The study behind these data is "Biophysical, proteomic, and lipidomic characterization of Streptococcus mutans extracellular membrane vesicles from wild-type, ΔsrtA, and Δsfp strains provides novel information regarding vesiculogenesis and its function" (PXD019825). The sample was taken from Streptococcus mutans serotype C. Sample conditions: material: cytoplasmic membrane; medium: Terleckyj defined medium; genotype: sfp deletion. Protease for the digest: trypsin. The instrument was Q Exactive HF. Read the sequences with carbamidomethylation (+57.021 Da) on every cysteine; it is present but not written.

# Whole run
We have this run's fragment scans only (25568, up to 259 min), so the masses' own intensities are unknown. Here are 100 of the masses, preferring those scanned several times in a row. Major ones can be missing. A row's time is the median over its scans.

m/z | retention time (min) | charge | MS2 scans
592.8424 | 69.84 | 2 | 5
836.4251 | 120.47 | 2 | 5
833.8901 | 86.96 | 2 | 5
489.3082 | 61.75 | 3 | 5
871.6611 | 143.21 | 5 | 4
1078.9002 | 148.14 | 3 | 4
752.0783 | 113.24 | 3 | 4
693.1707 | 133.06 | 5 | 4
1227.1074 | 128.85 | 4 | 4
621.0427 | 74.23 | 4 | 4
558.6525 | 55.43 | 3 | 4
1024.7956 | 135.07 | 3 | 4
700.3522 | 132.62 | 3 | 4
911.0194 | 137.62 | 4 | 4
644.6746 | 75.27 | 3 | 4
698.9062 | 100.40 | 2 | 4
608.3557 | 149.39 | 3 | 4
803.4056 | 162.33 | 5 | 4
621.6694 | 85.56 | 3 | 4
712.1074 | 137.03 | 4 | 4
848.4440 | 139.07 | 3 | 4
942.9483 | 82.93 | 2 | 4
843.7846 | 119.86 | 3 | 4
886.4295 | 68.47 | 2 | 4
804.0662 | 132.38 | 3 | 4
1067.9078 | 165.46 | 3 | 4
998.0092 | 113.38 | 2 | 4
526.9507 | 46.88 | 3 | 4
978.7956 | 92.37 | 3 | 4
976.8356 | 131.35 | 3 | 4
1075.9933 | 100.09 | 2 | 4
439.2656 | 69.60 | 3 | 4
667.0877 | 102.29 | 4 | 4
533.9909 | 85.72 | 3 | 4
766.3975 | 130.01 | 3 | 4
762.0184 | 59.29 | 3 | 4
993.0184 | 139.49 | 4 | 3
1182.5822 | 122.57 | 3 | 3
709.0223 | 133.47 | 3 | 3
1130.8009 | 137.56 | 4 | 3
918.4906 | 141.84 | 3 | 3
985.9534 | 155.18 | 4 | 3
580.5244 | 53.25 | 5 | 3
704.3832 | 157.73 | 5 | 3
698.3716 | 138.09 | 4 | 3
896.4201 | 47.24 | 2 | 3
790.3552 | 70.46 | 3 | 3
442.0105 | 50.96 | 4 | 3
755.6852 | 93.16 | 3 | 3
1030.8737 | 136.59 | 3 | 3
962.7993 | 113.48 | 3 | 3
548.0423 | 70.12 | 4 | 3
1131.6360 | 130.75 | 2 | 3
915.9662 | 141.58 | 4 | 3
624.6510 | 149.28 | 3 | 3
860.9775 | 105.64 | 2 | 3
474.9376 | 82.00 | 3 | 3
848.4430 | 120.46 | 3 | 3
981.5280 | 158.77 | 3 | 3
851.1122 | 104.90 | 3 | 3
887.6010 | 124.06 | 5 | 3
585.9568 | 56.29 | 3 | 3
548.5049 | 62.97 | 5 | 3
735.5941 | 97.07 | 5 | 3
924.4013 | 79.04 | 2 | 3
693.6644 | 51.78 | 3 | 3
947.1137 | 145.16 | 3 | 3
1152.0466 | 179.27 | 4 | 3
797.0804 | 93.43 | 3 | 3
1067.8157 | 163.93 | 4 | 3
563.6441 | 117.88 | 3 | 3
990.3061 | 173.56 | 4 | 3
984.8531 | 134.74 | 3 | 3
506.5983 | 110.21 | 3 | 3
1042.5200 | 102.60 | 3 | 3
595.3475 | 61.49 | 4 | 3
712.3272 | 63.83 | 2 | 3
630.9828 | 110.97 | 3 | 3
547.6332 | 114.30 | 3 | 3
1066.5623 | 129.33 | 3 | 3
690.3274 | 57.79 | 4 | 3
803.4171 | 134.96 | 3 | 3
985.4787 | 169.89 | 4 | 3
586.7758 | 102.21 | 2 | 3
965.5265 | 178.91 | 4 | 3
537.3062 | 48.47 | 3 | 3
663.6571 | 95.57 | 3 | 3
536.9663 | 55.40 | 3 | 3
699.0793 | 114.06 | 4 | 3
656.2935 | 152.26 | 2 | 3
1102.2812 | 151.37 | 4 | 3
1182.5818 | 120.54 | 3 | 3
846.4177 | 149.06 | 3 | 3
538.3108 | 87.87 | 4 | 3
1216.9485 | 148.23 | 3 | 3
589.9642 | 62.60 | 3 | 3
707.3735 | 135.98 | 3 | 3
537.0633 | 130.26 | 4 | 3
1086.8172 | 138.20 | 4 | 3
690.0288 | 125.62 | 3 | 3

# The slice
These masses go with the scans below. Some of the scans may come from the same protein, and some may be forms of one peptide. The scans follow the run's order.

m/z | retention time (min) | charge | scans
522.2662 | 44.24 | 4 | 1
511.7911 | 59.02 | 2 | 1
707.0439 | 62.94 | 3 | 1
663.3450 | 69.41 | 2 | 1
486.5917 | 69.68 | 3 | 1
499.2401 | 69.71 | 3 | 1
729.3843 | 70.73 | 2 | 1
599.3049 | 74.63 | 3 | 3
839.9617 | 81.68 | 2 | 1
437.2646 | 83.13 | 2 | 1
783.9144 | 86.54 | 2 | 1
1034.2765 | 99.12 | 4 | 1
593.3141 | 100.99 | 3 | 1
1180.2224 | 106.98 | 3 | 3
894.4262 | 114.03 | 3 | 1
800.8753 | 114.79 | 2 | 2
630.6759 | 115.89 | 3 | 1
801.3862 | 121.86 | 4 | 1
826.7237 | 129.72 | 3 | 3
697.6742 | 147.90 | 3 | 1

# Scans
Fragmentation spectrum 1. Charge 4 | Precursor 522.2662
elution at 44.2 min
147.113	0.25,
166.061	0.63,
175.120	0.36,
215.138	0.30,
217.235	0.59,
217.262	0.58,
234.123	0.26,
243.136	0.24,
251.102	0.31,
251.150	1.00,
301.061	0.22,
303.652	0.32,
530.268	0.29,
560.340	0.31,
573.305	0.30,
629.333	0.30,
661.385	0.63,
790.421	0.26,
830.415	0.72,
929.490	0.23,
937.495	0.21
Leading candidate: IHLEYSKDYFETGKVEK [90%]
From: RelA/SpoT domain-containing protein (SMU_1206c, Q8DTW4)
What each peak is: 147.113 -> y1; 251.150 -> b2; 560.340 -> y5; 661.385 -> y6; 790.421 -> y7; 937.495 -> y8

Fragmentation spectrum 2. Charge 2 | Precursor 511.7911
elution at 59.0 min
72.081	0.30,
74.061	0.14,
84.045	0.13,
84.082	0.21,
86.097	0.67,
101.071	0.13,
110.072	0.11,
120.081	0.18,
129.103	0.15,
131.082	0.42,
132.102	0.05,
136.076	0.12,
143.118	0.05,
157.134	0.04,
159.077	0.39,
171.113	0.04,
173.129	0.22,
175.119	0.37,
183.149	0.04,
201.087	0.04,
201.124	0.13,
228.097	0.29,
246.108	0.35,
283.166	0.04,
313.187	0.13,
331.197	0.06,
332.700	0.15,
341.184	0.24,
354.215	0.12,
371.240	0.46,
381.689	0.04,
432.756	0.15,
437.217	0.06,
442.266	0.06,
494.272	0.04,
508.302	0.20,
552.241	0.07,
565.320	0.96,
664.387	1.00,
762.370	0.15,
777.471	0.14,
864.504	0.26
Leading candidate: SASIVGHPVR [99%]
From: Probable nitronate monooxygenase (fabK, A0AAX1K2D7)
What each peak is: 72.081 -> immonium V; 86.097 -> immonium L/I; 110.072 -> immonium H; 131.082 -> a2; 159.077 -> b2; 173.129 -> internal SI-CO; 175.119 -> y1; 201.124 -> internal SI; 228.097 -> b3-H2O; 246.108 -> b3; 283.166 -> y5²⁺; 332.700 -> y6²⁺; 341.184 -> b4-H2O; 354.215 -> y3-NH3; 371.240 -> y3; 432.756 -> y8²⁺; 508.302 -> y4; 565.320 -> y5; 664.387 -> y6; 777.471 -> y7; 864.504 -> y8

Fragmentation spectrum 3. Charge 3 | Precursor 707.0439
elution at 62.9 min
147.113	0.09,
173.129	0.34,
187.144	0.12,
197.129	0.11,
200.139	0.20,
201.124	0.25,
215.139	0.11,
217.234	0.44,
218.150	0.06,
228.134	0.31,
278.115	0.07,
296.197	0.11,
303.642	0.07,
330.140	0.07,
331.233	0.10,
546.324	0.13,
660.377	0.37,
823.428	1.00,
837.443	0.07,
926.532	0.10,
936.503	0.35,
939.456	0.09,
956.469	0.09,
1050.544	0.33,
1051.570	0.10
Leading candidate: ITVQQNTGNLNIYNSQIAK [99%]
From: DUF4097 family beta strand repeat protein (IGS65_000250, A0AAX1K2D8)
What each peak is: 147.113 -> y1; 187.144 -> a2; 197.129 -> b2-H2O; 200.139 -> y2-H2O; 201.124 -> y2-NH3; 215.139 -> b2; 218.150 -> y2; 228.134 -> internal VQ; 278.115 -> internal YN; 296.197 -> b3-H2O; 330.140 -> internal NSQ; 331.233 -> y3; 546.324 -> y5; 660.377 -> y6; 823.428 -> y7; 936.503 -> y8; 939.456 -> b9-NH3; 956.469 -> b9; 1050.544 -> y9; 1051.570 -> b10-H2O

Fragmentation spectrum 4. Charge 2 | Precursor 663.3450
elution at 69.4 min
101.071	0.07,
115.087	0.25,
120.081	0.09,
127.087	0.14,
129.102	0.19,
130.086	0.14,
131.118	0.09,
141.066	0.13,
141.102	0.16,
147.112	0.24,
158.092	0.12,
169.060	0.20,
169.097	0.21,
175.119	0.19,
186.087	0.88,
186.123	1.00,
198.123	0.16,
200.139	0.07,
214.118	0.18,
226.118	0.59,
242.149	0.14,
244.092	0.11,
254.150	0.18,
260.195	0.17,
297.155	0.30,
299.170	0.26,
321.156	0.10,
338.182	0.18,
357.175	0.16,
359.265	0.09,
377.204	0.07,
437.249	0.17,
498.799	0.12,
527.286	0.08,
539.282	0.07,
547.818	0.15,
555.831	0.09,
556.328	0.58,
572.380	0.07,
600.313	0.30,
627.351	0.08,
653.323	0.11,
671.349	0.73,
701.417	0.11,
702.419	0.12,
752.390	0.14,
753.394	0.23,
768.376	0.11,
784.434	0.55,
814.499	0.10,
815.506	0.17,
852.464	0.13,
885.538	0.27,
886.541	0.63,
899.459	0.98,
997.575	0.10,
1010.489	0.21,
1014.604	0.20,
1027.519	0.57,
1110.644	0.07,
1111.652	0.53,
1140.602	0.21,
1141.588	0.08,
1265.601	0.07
Leading candidate: ANLQDIAYVYR [99%]
From: RelA/SpoT domain-containing protein (SMU_1206c, Q8DTW4)
What each peak is: 101.071 -> immonium Q; 158.092 -> a2; 169.060 -> b2-NH3; 175.119 -> y1; 186.087 -> b2; 299.170 -> b3; 321.156 -> y2-NH3; 338.182 -> y2; 357.175 -> internal LQD; 437.249 -> y3; 600.313 -> y4; 671.349 -> y5; 784.434 -> y6; 899.459 -> y7; 1010.489 -> y8-NH3; 1027.519 -> y8; 1140.602 -> y9
Another precursor seems to contribute: NVPQALENVVIK [z=2] - 147.112 -> y1; 214.118 -> b2; 260.195 -> y2; 359.265 -> y3; 701.417 -> y6; 752.390 -> b7; 814.499 -> y7; 885.538 -> y8; 1110.644 -> y10

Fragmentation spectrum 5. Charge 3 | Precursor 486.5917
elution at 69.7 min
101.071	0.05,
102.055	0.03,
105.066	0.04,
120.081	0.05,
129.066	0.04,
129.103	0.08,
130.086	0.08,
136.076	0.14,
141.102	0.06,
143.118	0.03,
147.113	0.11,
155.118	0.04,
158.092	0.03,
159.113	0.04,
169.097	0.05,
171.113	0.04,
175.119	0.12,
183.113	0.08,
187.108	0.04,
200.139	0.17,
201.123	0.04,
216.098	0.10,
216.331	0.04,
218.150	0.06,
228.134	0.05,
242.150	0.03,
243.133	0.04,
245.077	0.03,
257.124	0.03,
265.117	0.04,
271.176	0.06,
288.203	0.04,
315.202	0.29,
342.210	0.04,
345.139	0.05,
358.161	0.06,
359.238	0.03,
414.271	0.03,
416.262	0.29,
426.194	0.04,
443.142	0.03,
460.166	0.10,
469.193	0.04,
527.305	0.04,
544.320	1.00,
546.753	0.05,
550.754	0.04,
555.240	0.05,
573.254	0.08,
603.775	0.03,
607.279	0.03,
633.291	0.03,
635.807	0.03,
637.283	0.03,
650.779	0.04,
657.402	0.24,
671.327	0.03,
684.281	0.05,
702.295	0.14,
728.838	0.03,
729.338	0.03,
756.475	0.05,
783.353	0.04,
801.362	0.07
Leading candidate: SQEDIEVLGAGALR [99%]
From: Probable nitronate monooxygenase (fabK, A0AAX1K2D7)
What each peak is: 101.071 -> immonium Q; 102.055 -> immonium E; 129.066 -> internal GA; 143.118 -> internal LG-CO; 158.092 -> y1-NH3; 171.113 -> internal LG; 175.119 -> y1; 216.098 -> b2; 242.150 -> internal LGA; 243.133 -> internal IE; 245.077 -> internal ED; 257.124 -> internal GAGA; 271.176 -> y2-NH3; 288.203 -> y2; 342.210 -> y3-NH3; 345.139 -> b3; 358.161 -> internal EDI; 359.238 -> y3; 416.262 -> y4; 443.142 -> b4-NH3; 460.166 -> b4; 544.320 -> y6; 555.240 -> b5-H2O; 573.254 -> b5; 657.402 -> y7; 684.281 -> b6-H2O; 702.295 -> b6; 756.475 -> y8; 783.353 -> b7-H2O; 801.362 -> b7

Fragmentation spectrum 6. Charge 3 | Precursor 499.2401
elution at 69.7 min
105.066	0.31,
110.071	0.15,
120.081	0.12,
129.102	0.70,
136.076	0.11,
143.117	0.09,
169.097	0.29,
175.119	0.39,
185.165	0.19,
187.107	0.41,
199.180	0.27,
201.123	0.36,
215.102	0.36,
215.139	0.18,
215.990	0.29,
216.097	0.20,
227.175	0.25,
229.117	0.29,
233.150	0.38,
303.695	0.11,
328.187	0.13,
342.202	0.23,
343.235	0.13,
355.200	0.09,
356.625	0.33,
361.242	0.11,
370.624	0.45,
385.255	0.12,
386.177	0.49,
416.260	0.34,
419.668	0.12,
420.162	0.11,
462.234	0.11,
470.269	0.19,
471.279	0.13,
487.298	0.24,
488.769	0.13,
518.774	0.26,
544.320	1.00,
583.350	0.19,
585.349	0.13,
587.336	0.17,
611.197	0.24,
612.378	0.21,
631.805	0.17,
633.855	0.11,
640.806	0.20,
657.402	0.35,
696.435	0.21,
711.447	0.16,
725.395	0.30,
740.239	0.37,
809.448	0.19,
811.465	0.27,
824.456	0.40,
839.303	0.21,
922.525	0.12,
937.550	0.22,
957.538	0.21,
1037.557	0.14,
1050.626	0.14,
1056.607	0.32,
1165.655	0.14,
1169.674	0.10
Against scan 5, this peptide measures about 37.95 Da heavier. The peaks in common include scan 5's b2, y1, y4, y6 and y7. Moved by the same mass: scan 5's b6 to 740.239, b7 to 839.303.
Leading candidate: SQEDIEVLGAGALR, carrying a calcium ion in place of two protons (+37.947 Da) at an undetermined site [90%]
From: Probable nitronate monooxygenase (fabK, A0AAX1K2D7)
What each peak is: 175.119 -> y1; 216.097 -> b2; 416.260 -> y4; 462.234 -> y9²⁺; 470.269 -> y5-NH3; 487.298 -> y5; 518.774 -> y10²⁺; 544.320 -> y6; 631.805 -> y12-H2O²⁺; 640.806 -> y12²⁺; 657.402 -> y7; 740.239 -> b6; 839.303 -> b7

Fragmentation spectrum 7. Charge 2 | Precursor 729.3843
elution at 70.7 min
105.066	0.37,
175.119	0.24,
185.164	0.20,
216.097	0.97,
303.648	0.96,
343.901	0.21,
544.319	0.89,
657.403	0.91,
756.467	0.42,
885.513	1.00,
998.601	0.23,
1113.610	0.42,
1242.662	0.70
Same neutral mass as scan 5, in a different charge state. Recurring here: scan 5's b2, y1, y6, y7 and y8.
Leading candidate: SQEDIEVLGAGALR [99%]
From: Probable nitronate monooxygenase (fabK, A0AAX1K2D7)
What each peak is: 175.119 -> y1; 216.097 -> b2; 544.319 -> y6; 657.403 -> y7; 756.467 -> y8; 885.513 -> y9; 998.601 -> y10; 1113.610 -> y11; 1242.662 -> y12

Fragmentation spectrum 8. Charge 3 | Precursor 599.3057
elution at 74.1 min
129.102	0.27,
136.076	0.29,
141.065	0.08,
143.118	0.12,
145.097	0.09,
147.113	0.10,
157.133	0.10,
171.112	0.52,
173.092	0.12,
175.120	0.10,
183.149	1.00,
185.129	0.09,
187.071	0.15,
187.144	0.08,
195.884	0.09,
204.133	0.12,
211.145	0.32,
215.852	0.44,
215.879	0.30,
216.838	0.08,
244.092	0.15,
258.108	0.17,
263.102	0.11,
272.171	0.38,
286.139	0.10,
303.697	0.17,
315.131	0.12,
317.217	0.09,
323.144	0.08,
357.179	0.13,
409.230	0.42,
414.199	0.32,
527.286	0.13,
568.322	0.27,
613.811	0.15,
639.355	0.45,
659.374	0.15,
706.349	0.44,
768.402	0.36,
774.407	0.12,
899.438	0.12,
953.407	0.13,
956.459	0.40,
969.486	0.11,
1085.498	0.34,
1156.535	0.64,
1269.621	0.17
Leading candidate: LGADAVIAEGMEAGGHIGK [99%]
From: Probable nitronate monooxygenase (fabK, A0AAX1K2D7)
What each peak is: 129.102 -> y1-H2O; 143.118 -> a2; 147.113 -> y1; 171.112 -> b2; 204.133 -> y2; 244.092 -> internal GAD; 258.108 -> internal ADA; 286.139 -> internal DAV; 315.131 -> internal GADA; 317.217 -> y3; 323.144 -> internal AGGH; 357.179 -> b4; 527.286 -> b6; 568.322 -> y6; 639.355 -> y7; 768.402 -> y8; 899.438 -> y9; 956.459 -> y10; 1085.498 -> y11; 1156.535 -> y12; 1269.621 -> y13

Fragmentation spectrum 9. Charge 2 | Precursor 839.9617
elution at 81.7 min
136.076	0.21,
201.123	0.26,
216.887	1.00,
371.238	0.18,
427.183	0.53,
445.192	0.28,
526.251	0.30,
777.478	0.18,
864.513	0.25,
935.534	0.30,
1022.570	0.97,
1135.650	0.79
Relative to scan 2, the neutral mass is about 656.34 Da heavier. The peaks in common include that scan's y3, y7 and y8.
Leading candidate: DIDTVISASIVGHPVR [90%]
From: Probable nitronate monooxygenase (fabK, A0AAX1K2D7)
What each peak is: 201.123 -> a2; 371.238 -> y3; 427.183 -> b4-H2O; 445.192 -> b4; 526.251 -> b5-H2O; 777.478 -> y7; 864.513 -> y8; 935.534 -> y9; 1022.570 -> y10; 1135.650 -> y11

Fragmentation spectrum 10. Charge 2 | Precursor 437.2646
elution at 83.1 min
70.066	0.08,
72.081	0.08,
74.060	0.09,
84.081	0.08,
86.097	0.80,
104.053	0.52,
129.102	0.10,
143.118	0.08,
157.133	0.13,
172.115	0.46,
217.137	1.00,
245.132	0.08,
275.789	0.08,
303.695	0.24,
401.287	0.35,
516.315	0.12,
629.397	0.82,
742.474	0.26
Leading candidate: MILDILR [99%]
From: Knr4/Smi1-like domain-containing protein (SMU_685, Q8DV31)
What each peak is: 86.097 -> immonium L/I; 104.053 -> immonium M; 217.137 -> a2; 245.132 -> b2; 401.287 -> y3; 516.315 -> y4; 629.397 -> y5; 742.474 -> y6

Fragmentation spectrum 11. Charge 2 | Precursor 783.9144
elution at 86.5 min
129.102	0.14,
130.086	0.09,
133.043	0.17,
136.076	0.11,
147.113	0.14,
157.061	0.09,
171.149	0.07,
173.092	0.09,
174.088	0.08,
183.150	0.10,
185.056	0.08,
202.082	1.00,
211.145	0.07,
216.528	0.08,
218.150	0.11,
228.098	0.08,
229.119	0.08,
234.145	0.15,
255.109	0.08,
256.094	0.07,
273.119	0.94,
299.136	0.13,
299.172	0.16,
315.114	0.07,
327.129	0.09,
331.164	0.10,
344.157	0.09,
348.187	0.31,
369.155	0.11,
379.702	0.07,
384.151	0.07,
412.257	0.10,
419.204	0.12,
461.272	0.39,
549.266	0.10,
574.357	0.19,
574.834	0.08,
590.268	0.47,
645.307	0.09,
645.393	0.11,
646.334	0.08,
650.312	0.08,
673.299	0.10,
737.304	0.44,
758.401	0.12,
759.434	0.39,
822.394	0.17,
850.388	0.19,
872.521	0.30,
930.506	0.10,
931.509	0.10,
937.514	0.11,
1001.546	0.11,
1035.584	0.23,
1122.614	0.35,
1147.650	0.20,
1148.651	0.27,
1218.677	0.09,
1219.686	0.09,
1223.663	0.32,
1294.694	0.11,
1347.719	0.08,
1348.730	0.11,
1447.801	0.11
Leading candidate: SNAATSYINAIINSK [90%]
From: Glucan-binding protein B (Q938V1)
What each peak is: 129.102 -> y1-H2O; 130.086 -> y1-NH3; 136.076 -> immonium Y; 147.113 -> y1; 173.092 -> internal AT; 174.088 -> a2; 185.056 -> b2-NH3; 202.082 -> b2; 234.145 -> y2; 255.109 -> b3-H2O; 256.094 -> b3-NH3; 273.119 -> b3; 299.172 -> internal INA; 327.129 -> b4-NH3; 331.164 -> y3-NH3; 344.157 -> b4; 348.187 -> y3; 412.257 -> internal INAI; 461.272 -> y4; 574.357 -> y5; 645.393 -> y6; 759.434 -> y7; 872.521 -> y8; 1035.584 -> y9; 1122.614 -> y10; 1223.663 -> y11; 1294.694 -> y12; 1347.719 -> y13-H2O; 1348.730 -> y13-H2O 13C
Another precursor seems to contribute: RFDNGM[Oxidation]ICATENSAVVEAPIYKEWLAK [z=4] - 218.150 -> y2; 419.204 -> b3; 590.268 -> b5; 737.304 -> b6; 850.388 -> b7; 937.514 -> y7; 1147.650 -> y9

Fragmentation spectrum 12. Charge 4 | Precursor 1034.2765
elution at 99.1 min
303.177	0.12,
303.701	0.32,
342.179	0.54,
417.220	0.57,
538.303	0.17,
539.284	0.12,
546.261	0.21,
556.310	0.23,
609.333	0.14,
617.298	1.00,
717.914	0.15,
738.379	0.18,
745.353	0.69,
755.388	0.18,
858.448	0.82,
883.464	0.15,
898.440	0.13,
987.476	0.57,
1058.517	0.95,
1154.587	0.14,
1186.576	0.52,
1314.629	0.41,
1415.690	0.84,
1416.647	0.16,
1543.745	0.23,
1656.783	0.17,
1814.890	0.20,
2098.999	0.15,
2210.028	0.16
Leading candidate: INNLTAQQQAAQAQVNTIQGQVSALQTQQAELQAENQR [90%]
From: Glucan-binding protein B (Q938V1)
What each peak is: 303.177 -> y2; 342.179 -> b3; 417.220 -> y3; 538.303 -> b5-H2O; 539.284 -> b5-NH3; 546.261 -> y4; 556.310 -> b5; 609.333 -> b6-H2O; 617.298 -> y5; 738.379 -> b7-NH3; 745.353 -> y6; 858.448 -> y7; 883.464 -> b8; 987.476 -> y8; 1058.517 -> y9; 1186.576 -> y10; 1314.629 -> y11; 1415.690 -> y12; 1543.745 -> y13; 1814.890 -> y16

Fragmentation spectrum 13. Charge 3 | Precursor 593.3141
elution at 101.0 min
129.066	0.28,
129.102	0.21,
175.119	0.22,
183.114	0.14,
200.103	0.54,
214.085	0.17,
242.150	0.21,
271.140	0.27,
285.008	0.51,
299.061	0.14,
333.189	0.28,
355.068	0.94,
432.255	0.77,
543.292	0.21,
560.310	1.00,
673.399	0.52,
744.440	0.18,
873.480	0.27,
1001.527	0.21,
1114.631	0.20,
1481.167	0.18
Leading candidate: GAAAVFM[Oxidation]LGAEAIQVGTR [99%]
From: Probable nitronate monooxygenase (fabK, A0AAX1K2D7)
What each peak is: 129.066 -> b2; 175.119 -> y1; 200.103 -> b3; 242.150 -> internal IQ; 271.140 -> b4; 333.189 -> y3; 432.255 -> y4; 543.292 -> y5-NH3; 560.310 -> y5; 673.399 -> y6; 744.440 -> y7; 873.480 -> y8; 1001.527 -> y10; 1114.631 -> y11

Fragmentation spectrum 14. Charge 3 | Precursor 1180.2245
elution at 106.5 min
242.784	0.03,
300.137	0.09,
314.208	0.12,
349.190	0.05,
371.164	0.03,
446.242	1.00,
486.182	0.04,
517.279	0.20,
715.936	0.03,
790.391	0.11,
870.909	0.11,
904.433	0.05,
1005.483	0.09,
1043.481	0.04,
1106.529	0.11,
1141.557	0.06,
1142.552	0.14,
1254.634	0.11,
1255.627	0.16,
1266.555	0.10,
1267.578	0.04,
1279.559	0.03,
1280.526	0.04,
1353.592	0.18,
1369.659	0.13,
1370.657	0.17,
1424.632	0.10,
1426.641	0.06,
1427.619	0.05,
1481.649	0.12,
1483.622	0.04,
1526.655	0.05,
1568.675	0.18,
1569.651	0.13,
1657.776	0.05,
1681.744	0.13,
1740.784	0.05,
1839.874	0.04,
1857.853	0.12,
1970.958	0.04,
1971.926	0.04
Leading candidate: no peptide assigned

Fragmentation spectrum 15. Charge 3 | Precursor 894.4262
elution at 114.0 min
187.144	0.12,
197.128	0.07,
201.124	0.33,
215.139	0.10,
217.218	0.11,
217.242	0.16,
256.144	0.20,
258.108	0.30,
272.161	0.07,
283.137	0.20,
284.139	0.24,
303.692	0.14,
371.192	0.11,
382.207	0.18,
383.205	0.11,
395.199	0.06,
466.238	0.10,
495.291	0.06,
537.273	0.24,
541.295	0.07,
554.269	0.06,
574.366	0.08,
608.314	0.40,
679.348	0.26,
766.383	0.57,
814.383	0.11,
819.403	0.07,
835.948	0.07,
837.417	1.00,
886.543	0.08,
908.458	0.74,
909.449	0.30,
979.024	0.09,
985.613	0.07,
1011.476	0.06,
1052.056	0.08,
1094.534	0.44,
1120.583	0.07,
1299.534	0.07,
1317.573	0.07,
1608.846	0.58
Leading candidate: SLAPWVGNYWGNGGQWAASAAAAGYR [90%]
From: Glucan-binding protein B (Q938V1)
What each peak is: 201.124 -> b2; 256.144 -> internal PW-CO; 272.161 -> b3; 284.139 -> internal PW; 383.205 -> internal PWV; 395.199 -> y3; 466.238 -> y4; 537.273 -> y5; 554.269 -> internal PWVGN; 608.314 -> y6; 679.348 -> y7; 766.383 -> y8; 819.403 -> y9-H2O; 837.417 -> y9; 908.458 -> y10; 1094.534 -> y11
Another precursor seems to contribute: AGEIIGIAGIDGNGQSELVQAITGLRK [z=3] - 258.108 -> b3; 371.192 -> b4; 541.295 -> b6; 574.366 -> y5; 886.543 -> y8; 985.613 -> y9

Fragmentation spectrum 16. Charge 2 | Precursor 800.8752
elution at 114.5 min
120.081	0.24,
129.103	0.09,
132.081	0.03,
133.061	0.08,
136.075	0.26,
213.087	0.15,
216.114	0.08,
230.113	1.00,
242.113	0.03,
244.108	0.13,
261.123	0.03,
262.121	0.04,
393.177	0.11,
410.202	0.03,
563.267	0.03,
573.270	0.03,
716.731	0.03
Leading candidate: GWFNPGSVSYIYPN [90%]
From: Glucan-binding protein B (Q938V1)
What each peak is: 120.081 -> immonium F; 133.061 -> y1; 136.075 -> immonium Y; 213.087 -> y2-NH3; 216.114 -> a2; 230.113 -> y2; 242.113 -> internal PGS; 244.108 -> b2; 261.123 -> internal YP; 393.177 -> y3

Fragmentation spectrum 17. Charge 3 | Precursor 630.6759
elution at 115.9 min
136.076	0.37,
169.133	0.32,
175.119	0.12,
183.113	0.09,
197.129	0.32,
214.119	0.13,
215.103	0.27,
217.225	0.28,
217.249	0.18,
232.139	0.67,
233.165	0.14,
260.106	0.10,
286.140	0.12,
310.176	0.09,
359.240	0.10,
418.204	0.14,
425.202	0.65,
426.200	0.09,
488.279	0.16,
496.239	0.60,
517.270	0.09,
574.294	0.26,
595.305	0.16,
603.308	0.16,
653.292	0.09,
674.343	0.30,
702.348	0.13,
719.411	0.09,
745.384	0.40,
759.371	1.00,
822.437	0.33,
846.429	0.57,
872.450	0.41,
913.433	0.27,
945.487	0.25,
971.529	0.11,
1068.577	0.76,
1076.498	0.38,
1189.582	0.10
Leading candidate: [Gln->pyro-Glu]-QVVDAVNIPVIGAGGVADGR [99%]
From: Probable nitronate monooxygenase (fabK, A0AAX1K2D7)
What each peak is: 169.133 -> internal PV-CO; 175.119 -> y1; 183.113 -> a2; 197.129 -> internal PV; 214.119 -> internal VN; 215.103 -> internal VD; 232.139 -> y2; 286.140 -> internal VDA; 310.176 -> b3; 418.204 -> y4; 425.202 -> b4; 496.239 -> b5; 517.270 -> y5; 574.294 -> y6; 595.305 -> b6; 702.348 -> y8; 759.371 -> y9; 822.437 -> b8; 872.450 -> y10; 971.529 -> y11; 1068.577 -> y12
Another precursor seems to contribute: FLASHELDYIQMQVTAADEALR [z=4] - 359.240 -> y3; 488.279 -> y4; 603.308 -> y5; 674.343 -> y6; 745.384 -> y7; 846.429 -> y8; 913.433 -> b8; 1076.498 -> b9; 1189.582 -> b10

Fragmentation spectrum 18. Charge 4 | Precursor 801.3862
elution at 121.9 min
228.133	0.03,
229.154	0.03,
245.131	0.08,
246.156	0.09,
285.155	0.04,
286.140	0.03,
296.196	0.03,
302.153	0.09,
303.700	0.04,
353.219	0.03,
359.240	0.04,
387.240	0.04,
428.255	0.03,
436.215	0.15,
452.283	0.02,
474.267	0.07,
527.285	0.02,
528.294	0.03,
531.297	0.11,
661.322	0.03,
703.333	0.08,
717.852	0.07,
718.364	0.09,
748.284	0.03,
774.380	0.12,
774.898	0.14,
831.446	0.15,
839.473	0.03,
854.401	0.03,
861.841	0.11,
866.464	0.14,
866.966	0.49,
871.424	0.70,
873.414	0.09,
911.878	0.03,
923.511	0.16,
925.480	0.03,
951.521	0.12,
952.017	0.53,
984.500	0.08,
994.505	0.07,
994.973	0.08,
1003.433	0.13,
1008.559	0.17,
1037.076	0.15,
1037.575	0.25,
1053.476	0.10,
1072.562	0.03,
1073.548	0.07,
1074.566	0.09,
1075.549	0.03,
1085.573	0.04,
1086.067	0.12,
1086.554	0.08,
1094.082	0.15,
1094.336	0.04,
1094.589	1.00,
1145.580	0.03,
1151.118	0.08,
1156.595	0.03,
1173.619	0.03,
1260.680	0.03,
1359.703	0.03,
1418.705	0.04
Leading candidate: no peptide assigned

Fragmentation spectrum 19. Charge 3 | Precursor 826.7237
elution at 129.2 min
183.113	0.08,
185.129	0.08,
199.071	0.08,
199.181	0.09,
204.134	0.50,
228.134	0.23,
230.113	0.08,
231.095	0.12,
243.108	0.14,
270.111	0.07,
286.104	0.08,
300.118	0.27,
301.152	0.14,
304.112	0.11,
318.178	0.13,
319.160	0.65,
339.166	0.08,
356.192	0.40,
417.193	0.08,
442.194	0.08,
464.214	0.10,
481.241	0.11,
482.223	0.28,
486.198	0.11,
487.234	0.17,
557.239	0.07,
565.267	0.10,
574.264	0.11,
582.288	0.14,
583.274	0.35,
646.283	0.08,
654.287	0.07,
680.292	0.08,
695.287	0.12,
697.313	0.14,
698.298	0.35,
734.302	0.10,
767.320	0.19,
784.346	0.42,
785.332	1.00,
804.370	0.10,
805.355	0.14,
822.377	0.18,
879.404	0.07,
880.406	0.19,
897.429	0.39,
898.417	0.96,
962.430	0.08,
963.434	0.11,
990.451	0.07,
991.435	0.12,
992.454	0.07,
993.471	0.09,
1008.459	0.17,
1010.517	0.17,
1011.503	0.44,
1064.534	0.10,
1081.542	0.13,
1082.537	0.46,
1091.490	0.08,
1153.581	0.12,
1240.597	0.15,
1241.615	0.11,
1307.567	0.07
Leading candidate: no confident match
Part of the spectrum fits: LNQMSTFWTESAAILSDTYNGK [z=3] - 204.134 -> y2; 228.134 -> b2; 318.178 -> y3; 356.192 -> b3; 481.241 -> y4; 487.234 -> b4; 574.264 -> b5; 582.288 -> y5; 697.313 -> y6; 784.346 -> y7; 822.377 -> b7; 897.429 -> y8; 1008.459 -> b8; 1010.517 -> y9

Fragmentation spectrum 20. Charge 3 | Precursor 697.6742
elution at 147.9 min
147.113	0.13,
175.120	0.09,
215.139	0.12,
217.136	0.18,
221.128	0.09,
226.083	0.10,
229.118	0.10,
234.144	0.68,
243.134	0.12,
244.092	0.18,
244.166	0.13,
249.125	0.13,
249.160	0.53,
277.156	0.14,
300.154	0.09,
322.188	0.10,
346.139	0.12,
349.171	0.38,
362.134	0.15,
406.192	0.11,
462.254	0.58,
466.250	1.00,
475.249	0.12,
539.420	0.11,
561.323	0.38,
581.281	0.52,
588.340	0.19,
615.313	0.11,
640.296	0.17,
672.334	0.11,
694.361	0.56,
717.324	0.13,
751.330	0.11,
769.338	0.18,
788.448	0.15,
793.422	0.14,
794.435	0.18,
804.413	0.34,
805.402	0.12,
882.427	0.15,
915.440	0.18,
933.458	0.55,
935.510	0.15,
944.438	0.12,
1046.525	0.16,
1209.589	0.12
Leading candidate: IYDTFLEYLENEVLDSK [98%]
From: Knr4/Smi1-like domain-containing protein (SMU_685, Q8DV31)
What each peak is: 147.113 -> y1; 215.139 -> internal LE-CO; 221.128 -> internal TF-CO; 226.083 -> internal EN-H2O; 229.118 -> internal EV; 234.144 -> y2; 243.134 -> internal LE; 244.092 -> internal EN; 249.125 -> internal TF; 249.160 -> a2; 277.156 -> b2; 349.171 -> y3; 462.254 -> y4; 561.323 -> y5; 640.296 -> b5; 804.413 -> y7; 882.427 -> b7; 915.440 -> y8-H2O; 933.458 -> y8; 1046.525 -> y9; 1209.589 -> y10
Another precursor seems to contribute: ALHDNFSIKEGLM[Oxidation]TTIHAYTGDQMVLDGPHR [z=5] - 175.120 -> y1; 322.188 -> b3; 466.250 -> y4; 581.281 -> y5; 694.361 -> y6

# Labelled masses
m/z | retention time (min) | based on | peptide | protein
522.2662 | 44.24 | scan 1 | IHLEYSKDYFETGKVEK | RelA/SpoT domain-containing protein (Q8DTW4)
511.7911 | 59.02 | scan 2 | SASIVGHPVR | fabK
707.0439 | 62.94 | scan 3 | ITVQQNTGNLNIYNSQIAK | DUF4097 family beta strand repeat protein (A0AAX1K2D8)
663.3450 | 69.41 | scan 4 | ANLQDIAYVYR | RelA/SpoT domain-containing protein (Q8DTW4)
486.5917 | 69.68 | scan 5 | SQEDIEVLGAGALR | fabK
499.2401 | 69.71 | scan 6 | SQEDIEVLGAGALR, carrying a calcium ion in place of two protons (+37.947 Da) at an undetermined site | fabK
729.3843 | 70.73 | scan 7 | SQEDIEVLGAGALR | fabK
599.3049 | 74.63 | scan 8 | LGADAVIAEGMEAGGHIGK | fabK
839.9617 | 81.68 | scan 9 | DIDTVISASIVGHPVR | fabK
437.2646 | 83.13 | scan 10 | MILDILR | Knr4/Smi1-like domain-containing protein (Q8DV31)
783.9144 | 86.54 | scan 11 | SNAATSYINAIINSK | Glucan-binding protein B (Q938V1)
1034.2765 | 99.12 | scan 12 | INNLTAQQQAAQAQVNTIQGQVSALQTQQAELQAENQR | Glucan-binding protein B (Q938V1)
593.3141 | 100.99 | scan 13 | GAAAVFM[Oxidation]LGAEAIQVGTR | fabK
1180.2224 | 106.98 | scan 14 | unknown | -
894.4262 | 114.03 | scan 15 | SLAPWVGNYWGNGGQWAASAAAAGYR | Glucan-binding protein B (Q938V1)
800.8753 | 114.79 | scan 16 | GWFNPGSVSYIYPN | Glucan-binding protein B (Q938V1)
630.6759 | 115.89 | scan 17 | [Gln->pyro-Glu]-QVVDAVNIPVIGAGGVADGR | fabK
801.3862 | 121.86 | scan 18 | unknown | -
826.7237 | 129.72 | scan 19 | unknown | -
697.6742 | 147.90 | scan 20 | IYDTFLEYLENEVLDSK | Knr4/Smi1-like domain-containing protein (Q8DV31)

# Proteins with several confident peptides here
- Scans 1 and 4: 2 peptides of RelA/SpoT domain-containing protein (SMU_1206c, Q8DTW4). These scans cover residues 15-31 and 64-74 of its 185 residues.
- Scans 2, 5, 6, 7, 8, 9, 13 and 17: 6 peptides of Probable nitronate monooxygenase (fabK, A0AAX1K2D7). These scans cover residues 129-147, 156-193, 215-230 and 253-266 of its 321 residues.
- Scans 10 and 20: 2 peptides of Knr4/Smi1-like domain-containing protein (SMU_685, Q8DV31). These scans cover residues 1-7 and 117-133 of its 133 residues.
- Scans 11, 12, 15 and 16: 4 peptides of Glucan-binding protein B (Q938V1). These scans cover residues 41-78, 114-128, 344-369 and 419-432 of its 432 residues.